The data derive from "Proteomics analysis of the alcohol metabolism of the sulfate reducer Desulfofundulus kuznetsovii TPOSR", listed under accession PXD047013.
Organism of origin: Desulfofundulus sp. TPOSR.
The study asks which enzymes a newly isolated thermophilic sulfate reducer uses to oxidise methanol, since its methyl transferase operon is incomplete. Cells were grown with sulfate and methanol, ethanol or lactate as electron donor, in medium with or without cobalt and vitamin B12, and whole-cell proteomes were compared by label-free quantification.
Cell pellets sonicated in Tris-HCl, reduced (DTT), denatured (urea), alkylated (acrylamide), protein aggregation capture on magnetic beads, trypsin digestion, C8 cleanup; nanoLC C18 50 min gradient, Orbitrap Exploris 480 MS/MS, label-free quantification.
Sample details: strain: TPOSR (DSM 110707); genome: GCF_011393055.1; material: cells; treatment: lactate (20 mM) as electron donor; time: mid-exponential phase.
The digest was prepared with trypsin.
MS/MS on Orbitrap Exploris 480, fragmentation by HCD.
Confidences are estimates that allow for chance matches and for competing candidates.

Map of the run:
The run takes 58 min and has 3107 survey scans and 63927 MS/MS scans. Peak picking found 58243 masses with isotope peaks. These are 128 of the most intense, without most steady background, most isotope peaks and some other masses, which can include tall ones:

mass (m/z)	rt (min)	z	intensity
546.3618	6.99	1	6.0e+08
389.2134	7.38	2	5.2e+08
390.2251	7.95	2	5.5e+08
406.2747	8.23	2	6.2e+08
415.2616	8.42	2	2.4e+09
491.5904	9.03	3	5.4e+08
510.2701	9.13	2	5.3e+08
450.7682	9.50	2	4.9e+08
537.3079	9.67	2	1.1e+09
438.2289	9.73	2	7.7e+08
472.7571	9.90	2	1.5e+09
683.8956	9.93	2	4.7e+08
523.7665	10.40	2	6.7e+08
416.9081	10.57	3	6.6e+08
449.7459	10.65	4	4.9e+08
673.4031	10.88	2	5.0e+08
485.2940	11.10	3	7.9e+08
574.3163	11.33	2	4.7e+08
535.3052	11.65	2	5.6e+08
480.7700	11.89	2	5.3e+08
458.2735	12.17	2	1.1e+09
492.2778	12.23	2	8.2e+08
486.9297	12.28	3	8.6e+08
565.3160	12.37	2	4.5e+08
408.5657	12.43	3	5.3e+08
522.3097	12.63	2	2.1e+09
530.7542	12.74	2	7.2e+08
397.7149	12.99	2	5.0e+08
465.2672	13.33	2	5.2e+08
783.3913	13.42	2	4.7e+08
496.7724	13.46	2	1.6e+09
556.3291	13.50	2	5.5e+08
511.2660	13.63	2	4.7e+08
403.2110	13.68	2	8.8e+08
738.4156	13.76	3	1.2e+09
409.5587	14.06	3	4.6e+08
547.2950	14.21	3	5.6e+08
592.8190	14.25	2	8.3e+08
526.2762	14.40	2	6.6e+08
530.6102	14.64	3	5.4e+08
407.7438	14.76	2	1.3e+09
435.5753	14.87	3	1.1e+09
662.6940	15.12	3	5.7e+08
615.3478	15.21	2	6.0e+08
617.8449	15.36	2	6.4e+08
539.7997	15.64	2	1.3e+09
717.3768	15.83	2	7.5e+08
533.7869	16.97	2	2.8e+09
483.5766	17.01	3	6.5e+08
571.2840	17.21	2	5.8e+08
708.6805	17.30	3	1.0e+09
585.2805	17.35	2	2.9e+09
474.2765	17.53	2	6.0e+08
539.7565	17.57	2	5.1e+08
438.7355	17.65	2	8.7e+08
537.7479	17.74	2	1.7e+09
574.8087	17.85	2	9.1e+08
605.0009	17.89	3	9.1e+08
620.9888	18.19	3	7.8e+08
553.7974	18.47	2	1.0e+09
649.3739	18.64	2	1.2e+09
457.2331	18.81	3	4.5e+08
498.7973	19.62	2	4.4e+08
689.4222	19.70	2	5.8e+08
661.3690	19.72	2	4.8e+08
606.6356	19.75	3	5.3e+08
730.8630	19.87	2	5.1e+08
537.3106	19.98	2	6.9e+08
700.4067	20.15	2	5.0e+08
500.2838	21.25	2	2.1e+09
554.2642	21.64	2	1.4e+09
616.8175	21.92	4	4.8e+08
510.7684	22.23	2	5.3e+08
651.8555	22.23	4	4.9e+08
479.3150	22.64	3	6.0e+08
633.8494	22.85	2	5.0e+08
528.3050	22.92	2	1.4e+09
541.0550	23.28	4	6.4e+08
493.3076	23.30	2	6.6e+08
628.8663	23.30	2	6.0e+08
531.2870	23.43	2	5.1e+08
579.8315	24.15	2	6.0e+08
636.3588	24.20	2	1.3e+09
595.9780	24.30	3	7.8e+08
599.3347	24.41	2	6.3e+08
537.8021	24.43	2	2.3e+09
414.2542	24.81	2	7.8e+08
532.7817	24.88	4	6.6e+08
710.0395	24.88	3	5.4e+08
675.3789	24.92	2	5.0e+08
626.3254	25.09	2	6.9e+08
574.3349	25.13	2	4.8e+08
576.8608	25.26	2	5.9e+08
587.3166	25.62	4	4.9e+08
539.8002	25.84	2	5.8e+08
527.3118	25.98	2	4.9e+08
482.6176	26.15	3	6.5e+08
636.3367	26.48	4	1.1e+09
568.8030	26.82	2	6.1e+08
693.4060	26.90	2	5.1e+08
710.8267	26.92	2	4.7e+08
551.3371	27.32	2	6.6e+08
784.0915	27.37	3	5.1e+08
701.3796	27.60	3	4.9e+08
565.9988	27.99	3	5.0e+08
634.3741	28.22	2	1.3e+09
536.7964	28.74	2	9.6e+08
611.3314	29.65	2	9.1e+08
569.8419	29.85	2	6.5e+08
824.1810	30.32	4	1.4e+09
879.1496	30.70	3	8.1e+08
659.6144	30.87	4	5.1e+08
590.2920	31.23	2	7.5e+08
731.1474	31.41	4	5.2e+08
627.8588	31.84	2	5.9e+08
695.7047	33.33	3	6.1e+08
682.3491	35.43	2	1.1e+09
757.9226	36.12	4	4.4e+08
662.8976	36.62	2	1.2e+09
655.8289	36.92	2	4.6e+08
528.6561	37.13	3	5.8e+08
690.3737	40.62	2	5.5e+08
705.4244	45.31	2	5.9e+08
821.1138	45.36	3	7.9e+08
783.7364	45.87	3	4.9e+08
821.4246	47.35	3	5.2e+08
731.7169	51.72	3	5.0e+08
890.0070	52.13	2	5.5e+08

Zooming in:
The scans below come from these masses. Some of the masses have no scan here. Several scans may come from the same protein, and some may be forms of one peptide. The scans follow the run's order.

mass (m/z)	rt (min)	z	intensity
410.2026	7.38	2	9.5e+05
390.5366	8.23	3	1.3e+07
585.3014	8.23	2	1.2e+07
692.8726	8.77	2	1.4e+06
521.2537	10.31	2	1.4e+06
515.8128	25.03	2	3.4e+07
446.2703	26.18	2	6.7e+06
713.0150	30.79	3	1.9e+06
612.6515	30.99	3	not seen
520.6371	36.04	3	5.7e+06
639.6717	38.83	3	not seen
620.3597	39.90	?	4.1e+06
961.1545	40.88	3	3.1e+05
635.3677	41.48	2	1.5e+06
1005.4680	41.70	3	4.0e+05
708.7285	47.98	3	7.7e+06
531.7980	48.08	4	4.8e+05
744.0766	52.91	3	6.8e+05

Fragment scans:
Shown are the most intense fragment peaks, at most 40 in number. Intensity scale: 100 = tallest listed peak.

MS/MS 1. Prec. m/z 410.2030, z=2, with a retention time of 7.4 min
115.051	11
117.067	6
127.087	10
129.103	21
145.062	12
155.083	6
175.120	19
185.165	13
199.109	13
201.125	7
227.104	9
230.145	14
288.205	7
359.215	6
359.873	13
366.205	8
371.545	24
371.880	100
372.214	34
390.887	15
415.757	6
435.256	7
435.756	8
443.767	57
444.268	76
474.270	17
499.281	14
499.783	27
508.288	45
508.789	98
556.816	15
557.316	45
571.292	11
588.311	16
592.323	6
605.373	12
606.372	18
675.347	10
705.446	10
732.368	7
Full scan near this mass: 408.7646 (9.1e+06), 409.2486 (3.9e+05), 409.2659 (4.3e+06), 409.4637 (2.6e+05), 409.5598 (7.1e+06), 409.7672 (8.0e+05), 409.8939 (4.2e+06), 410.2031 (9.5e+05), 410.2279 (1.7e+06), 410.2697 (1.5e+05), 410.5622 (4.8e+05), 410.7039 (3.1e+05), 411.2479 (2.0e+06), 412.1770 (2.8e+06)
Candidate: SGSNGELR
Certainty: strong
Protein: Anti-sigma-W factor RsiW (SAMN02745219_02343, A0A1M6IIX3, Desulfofundulus thermosubterraneus)
Fragment assignments: 117.07 (a2); 145.06 (b2); 175.12 (y1); 288.21 (y2); 474.27 (y4); 571.29 (y5-NH3); 588.31 (y5); 675.35 (y6); 732.37 (y7)

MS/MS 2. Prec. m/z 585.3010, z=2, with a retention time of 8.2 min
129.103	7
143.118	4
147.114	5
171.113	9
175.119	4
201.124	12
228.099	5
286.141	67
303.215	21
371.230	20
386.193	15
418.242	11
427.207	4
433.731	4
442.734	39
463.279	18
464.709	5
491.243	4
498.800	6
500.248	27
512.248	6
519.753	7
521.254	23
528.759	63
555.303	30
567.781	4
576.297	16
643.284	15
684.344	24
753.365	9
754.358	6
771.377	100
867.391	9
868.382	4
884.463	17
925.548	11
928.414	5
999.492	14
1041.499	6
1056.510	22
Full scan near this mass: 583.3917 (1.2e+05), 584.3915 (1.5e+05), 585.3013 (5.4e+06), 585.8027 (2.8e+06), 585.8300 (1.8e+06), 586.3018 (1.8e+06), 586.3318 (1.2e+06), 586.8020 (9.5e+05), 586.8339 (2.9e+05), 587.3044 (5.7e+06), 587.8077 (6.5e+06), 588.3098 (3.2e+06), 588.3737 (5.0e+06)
Candidate: LGDISEHDRK
Certainty: very strong
Protein: Glutamyl-tRNA reductase (hemA, A0A1M6L6Y1, Desulfofundulus thermosubterraneus)
Fragment assignments: 129.10 (y1-H2O); 143.12 (a2); 147.11 (y1); 171.11 (b2); 201.12 (internal IS); 286.14 (b3); 303.22 (y2); 386.19 (y6++); 418.24 (y3); 433.73 (y7-H2O++); 442.73 (y7++); 491.24 (y8-H2O++); 500.25 (y8++); 512.25 (b9++); 519.75 (y9-H2O++); 528.76 (y9++); 555.30 (y4); 576.30 (p-H2O++); 684.34 (y5); 753.37 (y6-H2O); 754.36 (y6-NH3); 771.38 (y6); 867.39 (b8); 884.46 (y7); 999.49 (y8); 1056.51 (y9)

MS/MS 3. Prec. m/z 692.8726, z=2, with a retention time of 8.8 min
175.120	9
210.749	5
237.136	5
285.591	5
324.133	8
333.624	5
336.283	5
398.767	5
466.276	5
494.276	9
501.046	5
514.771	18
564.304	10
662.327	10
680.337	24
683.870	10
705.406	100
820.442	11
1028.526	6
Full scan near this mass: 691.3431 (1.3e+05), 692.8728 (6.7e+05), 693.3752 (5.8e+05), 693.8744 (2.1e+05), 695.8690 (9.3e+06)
Candidate: EKVHADPPPAAPR
Certainty: very strong
Protein: Anti-sigma-W factor RsiW (SAMN02745219_02343, A0A1M6IIX3, Desulfofundulus thermosubterraneus)
Fragment assignments: 175.12 (y1); 237.14 (internal VH); 324.13 (internal HAD); 466.28 (a4); 494.28 (b4); 514.77 (y10++); 564.30 (y11++); 662.33 (b6-H2O); 680.34 (b6); 683.87 (p-H2O++); 705.41 (y7); 820.44 (y8); 1028.53 (y10)

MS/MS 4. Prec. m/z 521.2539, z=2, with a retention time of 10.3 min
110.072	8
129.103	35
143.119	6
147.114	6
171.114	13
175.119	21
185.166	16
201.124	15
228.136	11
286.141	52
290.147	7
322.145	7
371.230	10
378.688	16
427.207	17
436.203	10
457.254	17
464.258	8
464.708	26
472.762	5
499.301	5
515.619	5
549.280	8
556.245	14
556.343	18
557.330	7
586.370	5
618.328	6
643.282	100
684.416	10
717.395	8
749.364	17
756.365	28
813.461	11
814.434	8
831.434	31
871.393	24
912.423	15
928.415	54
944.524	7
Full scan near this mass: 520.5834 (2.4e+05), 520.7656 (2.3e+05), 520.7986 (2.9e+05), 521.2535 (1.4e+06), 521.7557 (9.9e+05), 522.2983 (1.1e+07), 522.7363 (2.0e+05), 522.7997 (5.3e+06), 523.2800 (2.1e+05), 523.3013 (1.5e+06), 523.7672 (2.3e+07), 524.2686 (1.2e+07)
Relative to scan 2, this peptide measures about 128.09 Da lighter. Shared peaks include scan 2's b2 and b3. Moved by the same mass: scan 2's y2 to 175.12 (y1 here), y3 to 290.15 (y2 here), y4 to 427.21 (y3 here), y5 to 556.25 (y4 here), y6 to 643.28 (y5 here).
Candidate: LGDISEHDR
Certainty: very strong
Protein: Glutamyl-tRNA reductase (hemA, A0A1M6L6Y1, Desulfofundulus thermosubterraneus)
Fragment assignments: 110.07 (H immonium); 143.12 (a2); 171.11 (b2); 175.12 (y1); 201.12 (internal IS); 286.14 (b3); 290.15 (y2); 322.15 (y5++); 378.69 (y6++); 427.21 (y3); 436.20 (y7++); 464.71 (y8++); 556.25 (y4); 643.28 (y5); 756.37 (y6); 871.39 (y7); 928.42 (y8)

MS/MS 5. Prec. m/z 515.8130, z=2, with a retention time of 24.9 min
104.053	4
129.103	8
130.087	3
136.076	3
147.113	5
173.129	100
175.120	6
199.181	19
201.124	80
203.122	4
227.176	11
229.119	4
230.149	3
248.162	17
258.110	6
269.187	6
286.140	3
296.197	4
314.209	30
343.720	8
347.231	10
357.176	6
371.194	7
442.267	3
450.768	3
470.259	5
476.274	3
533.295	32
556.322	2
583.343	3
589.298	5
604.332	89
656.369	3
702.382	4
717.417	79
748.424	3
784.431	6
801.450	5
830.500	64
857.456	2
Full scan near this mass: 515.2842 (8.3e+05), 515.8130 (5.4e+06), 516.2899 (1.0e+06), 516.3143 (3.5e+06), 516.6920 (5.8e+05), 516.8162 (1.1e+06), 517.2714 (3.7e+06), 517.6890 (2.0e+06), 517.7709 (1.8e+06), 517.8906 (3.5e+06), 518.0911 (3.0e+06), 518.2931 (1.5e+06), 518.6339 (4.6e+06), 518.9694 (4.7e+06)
Candidate: SLLLAGEVTK
Certainty: very strong
Protein: Riboflavin biosynthesis protein (SAMN02745219_00311, A0A1M6B508, Desulfofundulus thermosubterraneus)
Fragment assignments: 129.10 (y1-H2O); 130.09 (y1-NH3); 147.11 (y1); 173.13 (a2); 199.18 (internal LL-CO); 201.12 (b2); 227.18 (internal LL); 229.12 (internal EV); 230.15 (y2-H2O); 248.16 (y2); 258.11 (internal AGE); 286.14 (internal GEV); 296.20 (b3-H2O); 314.21 (b3); 347.23 (y3); 357.18 (internal AGEV); 371.19 (internal LAGE); 476.27 (y4); 533.30 (y5); 604.33 (y6); 717.42 (y7); 830.50 (y8)

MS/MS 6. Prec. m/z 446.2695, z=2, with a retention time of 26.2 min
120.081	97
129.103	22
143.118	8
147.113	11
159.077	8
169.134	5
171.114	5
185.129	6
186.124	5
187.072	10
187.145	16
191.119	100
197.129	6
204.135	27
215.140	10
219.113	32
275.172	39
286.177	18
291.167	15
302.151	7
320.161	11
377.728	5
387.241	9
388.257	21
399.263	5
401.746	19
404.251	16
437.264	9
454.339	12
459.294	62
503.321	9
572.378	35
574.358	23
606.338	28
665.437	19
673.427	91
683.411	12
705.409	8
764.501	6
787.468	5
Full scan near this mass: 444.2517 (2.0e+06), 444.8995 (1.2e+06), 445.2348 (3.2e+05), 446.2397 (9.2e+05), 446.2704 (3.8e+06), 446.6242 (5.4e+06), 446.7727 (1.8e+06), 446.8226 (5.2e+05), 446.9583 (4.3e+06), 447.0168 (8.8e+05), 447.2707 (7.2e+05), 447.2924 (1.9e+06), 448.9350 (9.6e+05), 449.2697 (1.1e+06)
Candidate: AFTIAIAGK
Certainty: very strong
Protein: CO dehydrogenase maturation factor (SAMN02745219_00978, A0A1M6DN92, Desulfofundulus thermosubterraneus)
Fragment assignments: 120.08 (F immonium); 129.10 (y1-H2O); 147.11 (y1); 185.13 (internal IA); 186.12 (y2-H2O); 187.15 (internal TI-CO); 191.12 (a2); 197.13 (internal TI-H2O); 204.14 (y2); 215.14 (internal TI); 219.11 (b2); 275.17 (y3); 286.18 (internal TIA); 302.15 (b3-H2O); 320.16 (b3); 388.26 (y4); 399.26 (internal TIAI); 401.75 (y8-H2O++); 437.26 (p-H2O++); 459.29 (y5); 572.38 (y6); 673.43 (y7)
Probable co-eluting peptide: KVIIPGGVAVLSGK [z=3] - 291.17 (y3); 404.25 (y4); 454.34 (b4); 503.32 (y5); 574.36 (y6); 665.44 (b7); 764.50 (b8); 787.47 (y9)

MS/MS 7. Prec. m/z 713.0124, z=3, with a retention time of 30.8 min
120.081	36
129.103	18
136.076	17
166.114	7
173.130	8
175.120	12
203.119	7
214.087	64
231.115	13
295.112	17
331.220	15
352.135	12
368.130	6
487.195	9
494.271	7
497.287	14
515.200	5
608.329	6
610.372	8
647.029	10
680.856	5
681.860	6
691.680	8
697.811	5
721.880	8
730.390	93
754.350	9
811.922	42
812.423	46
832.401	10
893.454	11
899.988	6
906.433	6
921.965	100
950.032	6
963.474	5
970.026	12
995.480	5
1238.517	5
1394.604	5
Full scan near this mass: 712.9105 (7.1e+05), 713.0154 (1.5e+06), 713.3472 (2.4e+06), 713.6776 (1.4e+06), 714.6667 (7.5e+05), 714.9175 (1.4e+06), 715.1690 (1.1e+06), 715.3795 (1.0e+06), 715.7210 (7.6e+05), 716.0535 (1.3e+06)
Candidate: FM(ox)GYYPFVEGQVVTGDRR
Certainty: very strong
Protein: Riboflavin biosynthesis protein (SAMN02745219_00311, A0A1M6B508, Desulfofundulus thermosubterraneus)
Fragment assignments: 120.08 (F immonium); 136.08 (Y immonium); 166.11 (y2++); 175.12 (y1); 231.12 (b2-CH4SO); 295.11 (b2); 331.22 (y2); 352.14 (b3); 368.13 (internal M(ox)GY); 494.27 (y9++); 515.20 (b4); 608.33 (y11++); 681.86 (y12++); 691.68 (p-CH4SO+++); 721.88 (y13-NH3++); 730.39 (y13++); 811.92 (y14++); 812.42 (y14++ isotope); 893.45 (y15++); 921.97 (y16++); 995.48 (y17++)

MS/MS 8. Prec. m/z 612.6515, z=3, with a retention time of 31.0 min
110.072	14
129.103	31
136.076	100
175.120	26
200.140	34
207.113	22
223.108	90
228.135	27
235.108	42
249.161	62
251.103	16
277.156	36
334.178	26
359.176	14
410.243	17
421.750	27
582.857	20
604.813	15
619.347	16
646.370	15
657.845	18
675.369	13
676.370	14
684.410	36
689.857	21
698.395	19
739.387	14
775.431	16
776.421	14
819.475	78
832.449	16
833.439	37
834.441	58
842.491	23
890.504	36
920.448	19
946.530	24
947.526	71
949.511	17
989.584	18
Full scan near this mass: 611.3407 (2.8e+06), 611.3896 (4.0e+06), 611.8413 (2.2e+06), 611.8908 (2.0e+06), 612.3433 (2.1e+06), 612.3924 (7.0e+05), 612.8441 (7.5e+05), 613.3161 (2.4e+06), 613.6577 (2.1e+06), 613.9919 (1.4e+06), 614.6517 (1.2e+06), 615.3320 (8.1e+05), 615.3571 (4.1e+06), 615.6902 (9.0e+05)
Candidate: NLMVGLGNFDGVHLGHR
Certainty: strong
Protein: Riboflavin biosynthesis protein (SAMN02745219_00311, A0A1M6B508, Desulfofundulus thermosubterraneus)
Fragment assignments: 110.07 (H immonium); 175.12 (y1); 200.14 (a2); 228.14 (b2); 359.18 (b3); 619.35 (y5); 689.86 (y13++); 739.39 (y14++); 775.43 (y7)

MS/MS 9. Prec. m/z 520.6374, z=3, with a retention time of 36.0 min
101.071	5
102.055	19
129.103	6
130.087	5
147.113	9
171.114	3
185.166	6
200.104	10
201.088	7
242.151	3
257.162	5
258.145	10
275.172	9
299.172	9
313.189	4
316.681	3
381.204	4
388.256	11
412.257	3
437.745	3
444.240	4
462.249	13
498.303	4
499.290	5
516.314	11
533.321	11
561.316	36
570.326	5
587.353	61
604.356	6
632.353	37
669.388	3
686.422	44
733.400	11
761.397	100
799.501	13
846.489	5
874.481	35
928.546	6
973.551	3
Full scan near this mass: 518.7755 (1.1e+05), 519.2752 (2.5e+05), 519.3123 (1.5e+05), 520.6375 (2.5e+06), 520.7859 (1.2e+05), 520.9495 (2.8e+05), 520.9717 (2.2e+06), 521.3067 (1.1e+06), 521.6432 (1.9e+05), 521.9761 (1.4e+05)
Candidate: RFASVAELVAQIQK
Certainty: very strong
Protein: Riboflavin biosynthesis protein (SAMN02745219_00311, A0A1M6B508, Desulfofundulus thermosubterraneus)
Fragment assignments: 101.07 (Q immonium); 102.06 (E immonium); 129.10 (y1-H2O); 130.09 (y1-NH3); 147.11 (y1); 171.11 (internal VA); 200.10 (internal AQ); 201.09 (internal AE); 242.15 (internal QI); 257.16 (y2-H2O); 258.15 (y2-NH3); 275.17 (y2); 299.17 (internal VAQ); 313.19 (internal AQI); 316.68 (b6++); 381.20 (b7++); 388.26 (y3); 412.26 (internal LVAQ); 437.75 (b8++); 444.24 (b4-H2O); 462.25 (b4); 498.30 (y4-H2O); 499.29 (y4-NH3); 516.31 (y4); 533.32 (a5); 561.32 (b5); 570.33 (y5-NH3); 587.35 (y5); 604.36 (a6); 632.35 (b6); 669.39 (y6-NH3); 686.42 (y6); 733.40 (a7); 761.40 (b7); 799.50 (y7); 846.49 (a8); 874.48 (b8); 928.55 (y8); 973.55 (b9)

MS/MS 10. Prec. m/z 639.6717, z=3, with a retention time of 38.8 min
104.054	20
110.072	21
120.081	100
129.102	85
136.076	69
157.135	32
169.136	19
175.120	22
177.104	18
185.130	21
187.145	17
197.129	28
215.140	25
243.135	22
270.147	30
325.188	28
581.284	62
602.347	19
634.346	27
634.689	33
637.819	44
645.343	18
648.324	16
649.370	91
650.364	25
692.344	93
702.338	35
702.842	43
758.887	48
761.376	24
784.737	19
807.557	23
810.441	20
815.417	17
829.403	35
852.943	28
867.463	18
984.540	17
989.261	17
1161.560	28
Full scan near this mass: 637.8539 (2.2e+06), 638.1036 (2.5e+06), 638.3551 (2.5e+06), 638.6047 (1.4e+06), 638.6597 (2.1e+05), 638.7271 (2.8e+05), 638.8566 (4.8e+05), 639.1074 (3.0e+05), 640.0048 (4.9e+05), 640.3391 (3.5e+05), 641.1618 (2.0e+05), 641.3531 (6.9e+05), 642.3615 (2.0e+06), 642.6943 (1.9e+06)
Candidate: VSTLLELGAGFHPDFTGR
Certainty: strong
Protein: ATP-binding cassette domain-containing protein (GFC01_03770, A0A6N7IN84, Desulfofundulus thermobenzoicus)
Fragment assignments: 110.07 (H immonium); 120.08 (F immonium); 175.12 (y1); 270.15 (b3-H2O); 581.28 (y11++); 637.82 (y12++); 692.34 (y6); 702.34 (y13++); 702.84 (y13++ isotope); 758.89 (y14++); 815.42 (y15++); 829.40 (y7); 1161.56 (y11)

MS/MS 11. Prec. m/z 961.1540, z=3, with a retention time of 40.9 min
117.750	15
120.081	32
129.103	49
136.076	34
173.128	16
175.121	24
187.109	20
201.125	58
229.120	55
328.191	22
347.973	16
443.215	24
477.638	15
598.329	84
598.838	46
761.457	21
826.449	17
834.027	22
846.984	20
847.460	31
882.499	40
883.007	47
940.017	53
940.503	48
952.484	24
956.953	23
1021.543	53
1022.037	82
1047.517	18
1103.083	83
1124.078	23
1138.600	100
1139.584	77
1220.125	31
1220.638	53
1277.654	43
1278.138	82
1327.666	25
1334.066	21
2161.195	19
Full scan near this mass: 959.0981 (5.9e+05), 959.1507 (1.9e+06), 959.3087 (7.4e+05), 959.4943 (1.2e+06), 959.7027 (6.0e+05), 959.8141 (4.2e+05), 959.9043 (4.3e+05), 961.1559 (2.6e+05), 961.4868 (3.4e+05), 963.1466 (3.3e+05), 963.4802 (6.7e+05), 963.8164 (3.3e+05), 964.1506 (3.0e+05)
Candidate: DLVDYAYYDAGDIVLPPGRVQESLGR
Certainty: strong
Protein: Agmatinase (SAMN02745219_03049, A0A1M6L4I3, Desulfofundulus thermosubterraneus)
Fragment assignments: 136.08 (Y immonium); 175.12 (y1); 201.13 (a2); 229.12 (b2); 328.19 (b3); 443.22 (b4); 598.33 (y11++); 846.98 (y16++); 882.50 (y17++); 883.01 (y17++ isotope); 940.02 (y18++); 1021.54 (y19++); 1022.04 (y19++ isotope); 1047.52 (b19++); 1103.08 (y20++); 1138.60 (y21++); 1220.13 (y22++); 1277.65 (y23++)

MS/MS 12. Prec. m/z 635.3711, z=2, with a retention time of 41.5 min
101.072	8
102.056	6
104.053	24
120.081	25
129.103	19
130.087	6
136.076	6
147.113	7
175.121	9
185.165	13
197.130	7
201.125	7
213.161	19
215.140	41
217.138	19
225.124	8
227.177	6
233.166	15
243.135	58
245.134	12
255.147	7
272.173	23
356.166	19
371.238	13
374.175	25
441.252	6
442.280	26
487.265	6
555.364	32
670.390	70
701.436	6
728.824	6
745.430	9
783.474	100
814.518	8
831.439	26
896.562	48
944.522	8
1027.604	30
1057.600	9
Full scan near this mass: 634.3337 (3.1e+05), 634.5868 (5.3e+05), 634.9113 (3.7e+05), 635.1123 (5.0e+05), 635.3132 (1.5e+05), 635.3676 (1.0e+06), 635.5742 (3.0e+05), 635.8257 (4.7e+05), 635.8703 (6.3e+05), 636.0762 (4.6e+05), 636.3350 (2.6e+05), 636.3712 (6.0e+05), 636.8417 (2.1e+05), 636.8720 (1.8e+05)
Candidate: ELMIIDIAVPR
Certainty: very strong
Protein: Glutamyl-tRNA reductase (hemA, A0A1M6L6Y1, Desulfofundulus thermosubterraneus)
Fragment assignments: 102.06 (a1); 104.05 (M immonium); 175.12 (y1); 197.13 (internal VP); 215.14 (a2); 217.14 (internal LM-CO); 225.12 (b2-H2O); 227.18 (internal II); 243.14 (b2); 245.13 (internal LM); 255.15 (y2-NH3); 272.17 (y2); 356.17 (b3-H2O); 371.24 (y3); 374.18 (b3); 442.28 (y4); 487.27 (b4); 555.36 (y5); 670.39 (y6); 783.47 (y7); 896.56 (y8); 1027.60 (y9)

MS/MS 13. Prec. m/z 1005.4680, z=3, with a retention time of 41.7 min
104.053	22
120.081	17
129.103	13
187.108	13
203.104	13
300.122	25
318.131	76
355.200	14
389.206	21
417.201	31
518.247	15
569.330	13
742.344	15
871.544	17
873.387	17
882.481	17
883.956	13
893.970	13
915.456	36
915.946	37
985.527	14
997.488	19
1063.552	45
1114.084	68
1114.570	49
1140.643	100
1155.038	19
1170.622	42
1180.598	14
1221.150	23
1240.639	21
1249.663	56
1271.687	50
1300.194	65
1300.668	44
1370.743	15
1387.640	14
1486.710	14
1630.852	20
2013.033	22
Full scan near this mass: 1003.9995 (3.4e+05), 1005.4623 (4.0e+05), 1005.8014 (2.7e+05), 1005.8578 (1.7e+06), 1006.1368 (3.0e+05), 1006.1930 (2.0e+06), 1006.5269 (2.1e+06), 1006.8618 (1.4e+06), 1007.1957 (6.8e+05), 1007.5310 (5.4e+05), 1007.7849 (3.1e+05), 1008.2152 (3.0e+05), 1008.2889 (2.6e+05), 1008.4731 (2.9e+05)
Candidate: GFMQELSNN(deam)YPFVVM(ox)DNEAGLEHLSR
Certainty: very weak
Also possible: GFMQELSN(deam)NYPFVVM(ox)DNEAGLEHLSR (very weak); GFMQELSNNYPFVVM(ox)DNEAGLEHLSR picked at isotope +1 (very weak)
Either deamidation, or the instrument picked a heavier isotope.
Protein: CO dehydrogenase maturation factor (SAMN02745219_00978, A0A1M6DN92, Desulfofundulus thermosubterraneus), if the peptide is right
Fragment assignments under the best match: 104.05 (M immonium); 120.08 (F immonium); 318.13 (b3-H2O); 882.48 (y8); 915.46 (y16++); 1155.04 (y20++); 1387.64 (y12); 1486.71 (y13)

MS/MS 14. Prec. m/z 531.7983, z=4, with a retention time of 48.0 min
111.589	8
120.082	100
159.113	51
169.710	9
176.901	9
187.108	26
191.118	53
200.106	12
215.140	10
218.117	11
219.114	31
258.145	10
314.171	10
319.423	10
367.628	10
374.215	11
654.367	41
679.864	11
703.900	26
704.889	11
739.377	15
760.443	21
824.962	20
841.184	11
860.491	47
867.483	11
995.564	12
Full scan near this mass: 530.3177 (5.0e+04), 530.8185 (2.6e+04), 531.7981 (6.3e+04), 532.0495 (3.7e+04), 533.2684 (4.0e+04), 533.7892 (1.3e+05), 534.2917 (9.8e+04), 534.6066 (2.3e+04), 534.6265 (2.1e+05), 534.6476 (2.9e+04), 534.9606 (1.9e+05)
Candidate: FASVAELVAQIQKDIHQAR
Certainty: very strong
Protein: Riboflavin biosynthesis protein (SAMN02745219_00311, A0A1M6B508, Desulfofundulus thermosubterraneus)
Fragment assignments: 120.08 (F immonium); 159.11 (internal SV-CO); 187.11 (internal SV); 191.12 (a2); 219.11 (b2); 258.15 (internal ASV); 314.17 (internal AEL); 374.22 (y3); 654.37 (y11++); 703.90 (y12++); 760.44 (y13++); 824.96 (y14++); 860.49 (y15++); 867.48 (y7)

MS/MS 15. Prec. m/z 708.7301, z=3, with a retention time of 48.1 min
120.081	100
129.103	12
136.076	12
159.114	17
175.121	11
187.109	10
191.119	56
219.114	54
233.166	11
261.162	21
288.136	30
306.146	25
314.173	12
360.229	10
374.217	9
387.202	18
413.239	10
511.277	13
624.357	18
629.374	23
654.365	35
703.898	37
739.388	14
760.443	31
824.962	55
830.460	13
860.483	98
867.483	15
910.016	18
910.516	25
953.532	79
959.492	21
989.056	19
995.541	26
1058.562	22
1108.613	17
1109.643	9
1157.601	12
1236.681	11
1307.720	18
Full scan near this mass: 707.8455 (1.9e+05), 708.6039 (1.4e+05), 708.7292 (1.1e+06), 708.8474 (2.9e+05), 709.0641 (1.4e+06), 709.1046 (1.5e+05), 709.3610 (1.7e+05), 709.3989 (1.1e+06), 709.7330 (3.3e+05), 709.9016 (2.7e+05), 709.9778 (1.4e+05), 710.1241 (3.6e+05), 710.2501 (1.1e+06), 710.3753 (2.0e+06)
The same neutral mass as scan 14, at another charge and at about the same time. Recurring here: that scan's b2, y3, y7, y11++, y12++, y13++, y14++ and y15++.
Candidate: FASVAELVAQIQKDIHQAR
Certainty: very strong
Protein: Riboflavin biosynthesis protein (SAMN02745219_00311, A0A1M6B508, Desulfofundulus thermosubterraneus)
Fragment assignments: 120.08 (F immonium); 159.11 (internal SV-CO); 175.12 (y1); 187.11 (internal SV); 191.12 (a2); 219.11 (b2); 288.14 (b3-H2O); 306.15 (b3); 314.17 (internal AEL); 374.22 (y3); 387.20 (b4-H2O); 413.24 (internal VAEL); 511.28 (y4); 624.36 (y5); 654.37 (y11++); 703.90 (y12++); 739.39 (y6); 760.44 (y13++); 824.96 (y14++); 860.48 (y15++); 867.48 (y7); 910.02 (y16++); 910.52 (y16++ isotope); 953.53 (y17++); 989.06 (y18++); 995.54 (y8); 1236.68 (y10); 1307.72 (y11)

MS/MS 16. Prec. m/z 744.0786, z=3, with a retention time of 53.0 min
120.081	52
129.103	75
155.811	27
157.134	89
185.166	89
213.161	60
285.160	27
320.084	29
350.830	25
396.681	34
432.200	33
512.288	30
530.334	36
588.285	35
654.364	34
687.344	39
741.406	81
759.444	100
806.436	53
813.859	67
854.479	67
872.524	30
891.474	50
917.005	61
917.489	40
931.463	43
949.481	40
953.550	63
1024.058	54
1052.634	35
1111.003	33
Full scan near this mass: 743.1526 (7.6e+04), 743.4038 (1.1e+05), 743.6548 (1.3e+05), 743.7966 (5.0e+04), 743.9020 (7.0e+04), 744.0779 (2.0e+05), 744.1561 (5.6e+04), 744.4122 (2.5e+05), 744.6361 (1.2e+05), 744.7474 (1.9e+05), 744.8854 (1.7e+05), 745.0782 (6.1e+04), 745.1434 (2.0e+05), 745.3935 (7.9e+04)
Candidate: none found

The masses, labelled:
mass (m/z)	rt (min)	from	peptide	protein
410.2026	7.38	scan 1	SGSNGELR	Anti-sigma-W factor RsiW (A0A1M6IIX3)
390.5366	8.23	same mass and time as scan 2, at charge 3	LGDISEHDRK	hemA
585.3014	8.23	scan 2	LGDISEHDRK	hemA
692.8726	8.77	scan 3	EKVHADPPPAAPR	Anti-sigma-W factor RsiW (A0A1M6IIX3)
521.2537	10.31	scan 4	LGDISEHDR	hemA
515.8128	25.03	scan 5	SLLLAGEVTK	Riboflavin biosynthesis protein (A0A1M6B508)
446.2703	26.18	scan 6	AFTIAIAGK	CO dehydrogenase maturation factor (A0A1M6DN92)
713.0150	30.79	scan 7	FM(ox)GYYPFVEGQVVTGDRR	Riboflavin biosynthesis protein (A0A1M6B508)
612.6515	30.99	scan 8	NLMVGLGNFDGVHLGHR	Riboflavin biosynthesis protein (A0A1M6B508)
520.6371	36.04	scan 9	RFASVAELVAQIQK	Riboflavin biosynthesis protein (A0A1M6B508)
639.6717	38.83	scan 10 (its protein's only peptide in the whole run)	VSTLLELGAGFHPDFTGR	ATP-binding cassette domain-containing protein (A0A6N7IN84) (rests on one peptide)
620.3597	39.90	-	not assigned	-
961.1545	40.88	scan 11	DLVDYAYYDAGDIVLPPGRVQESLGR	Agmatinase (A0A1M6L4I3)
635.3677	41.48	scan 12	ELMIIDIAVPR	hemA
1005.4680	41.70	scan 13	GFMQELSNN(deam)YPFVVM(ox)DNEAGLEHLSR (only a guess)	CO dehydrogenase maturation factor (A0A1M6DN92), if the peptide is right
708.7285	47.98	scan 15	FASVAELVAQIQKDIHQAR	Riboflavin biosynthesis protein (A0A1M6B508)
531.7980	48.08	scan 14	FASVAELVAQIQKDIHQAR	Riboflavin biosynthesis protein (A0A1M6B508)
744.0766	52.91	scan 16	not assigned	-

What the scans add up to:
- Scans 1 and 3: 2 peptides of Anti-sigma-W factor RsiW (SAMN02745219_02343, A0A1M6IIX3, Desulfofundulus thermosubterraneus). These scans cover residues 216-228 and 257-264 of its 449 residues.
- Scans 2, 4 and 12: 3 peptides of Glutamyl-tRNA reductase (hemA, A0A1M6L6Y1, Desulfofundulus thermosubterraneus). These scans cover residues 273-283 and 367-376 of its 441 residues.
- Scans 5, 7, 8, 9, 14 and 15: 5 peptides of Riboflavin biosynthesis protein (SAMN02745219_00311, A0A1M6B508, Desulfofundulus thermosubterraneus). These scans cover residues 16-32, 170-179, 183-200 and 286-305 of its 318 residues.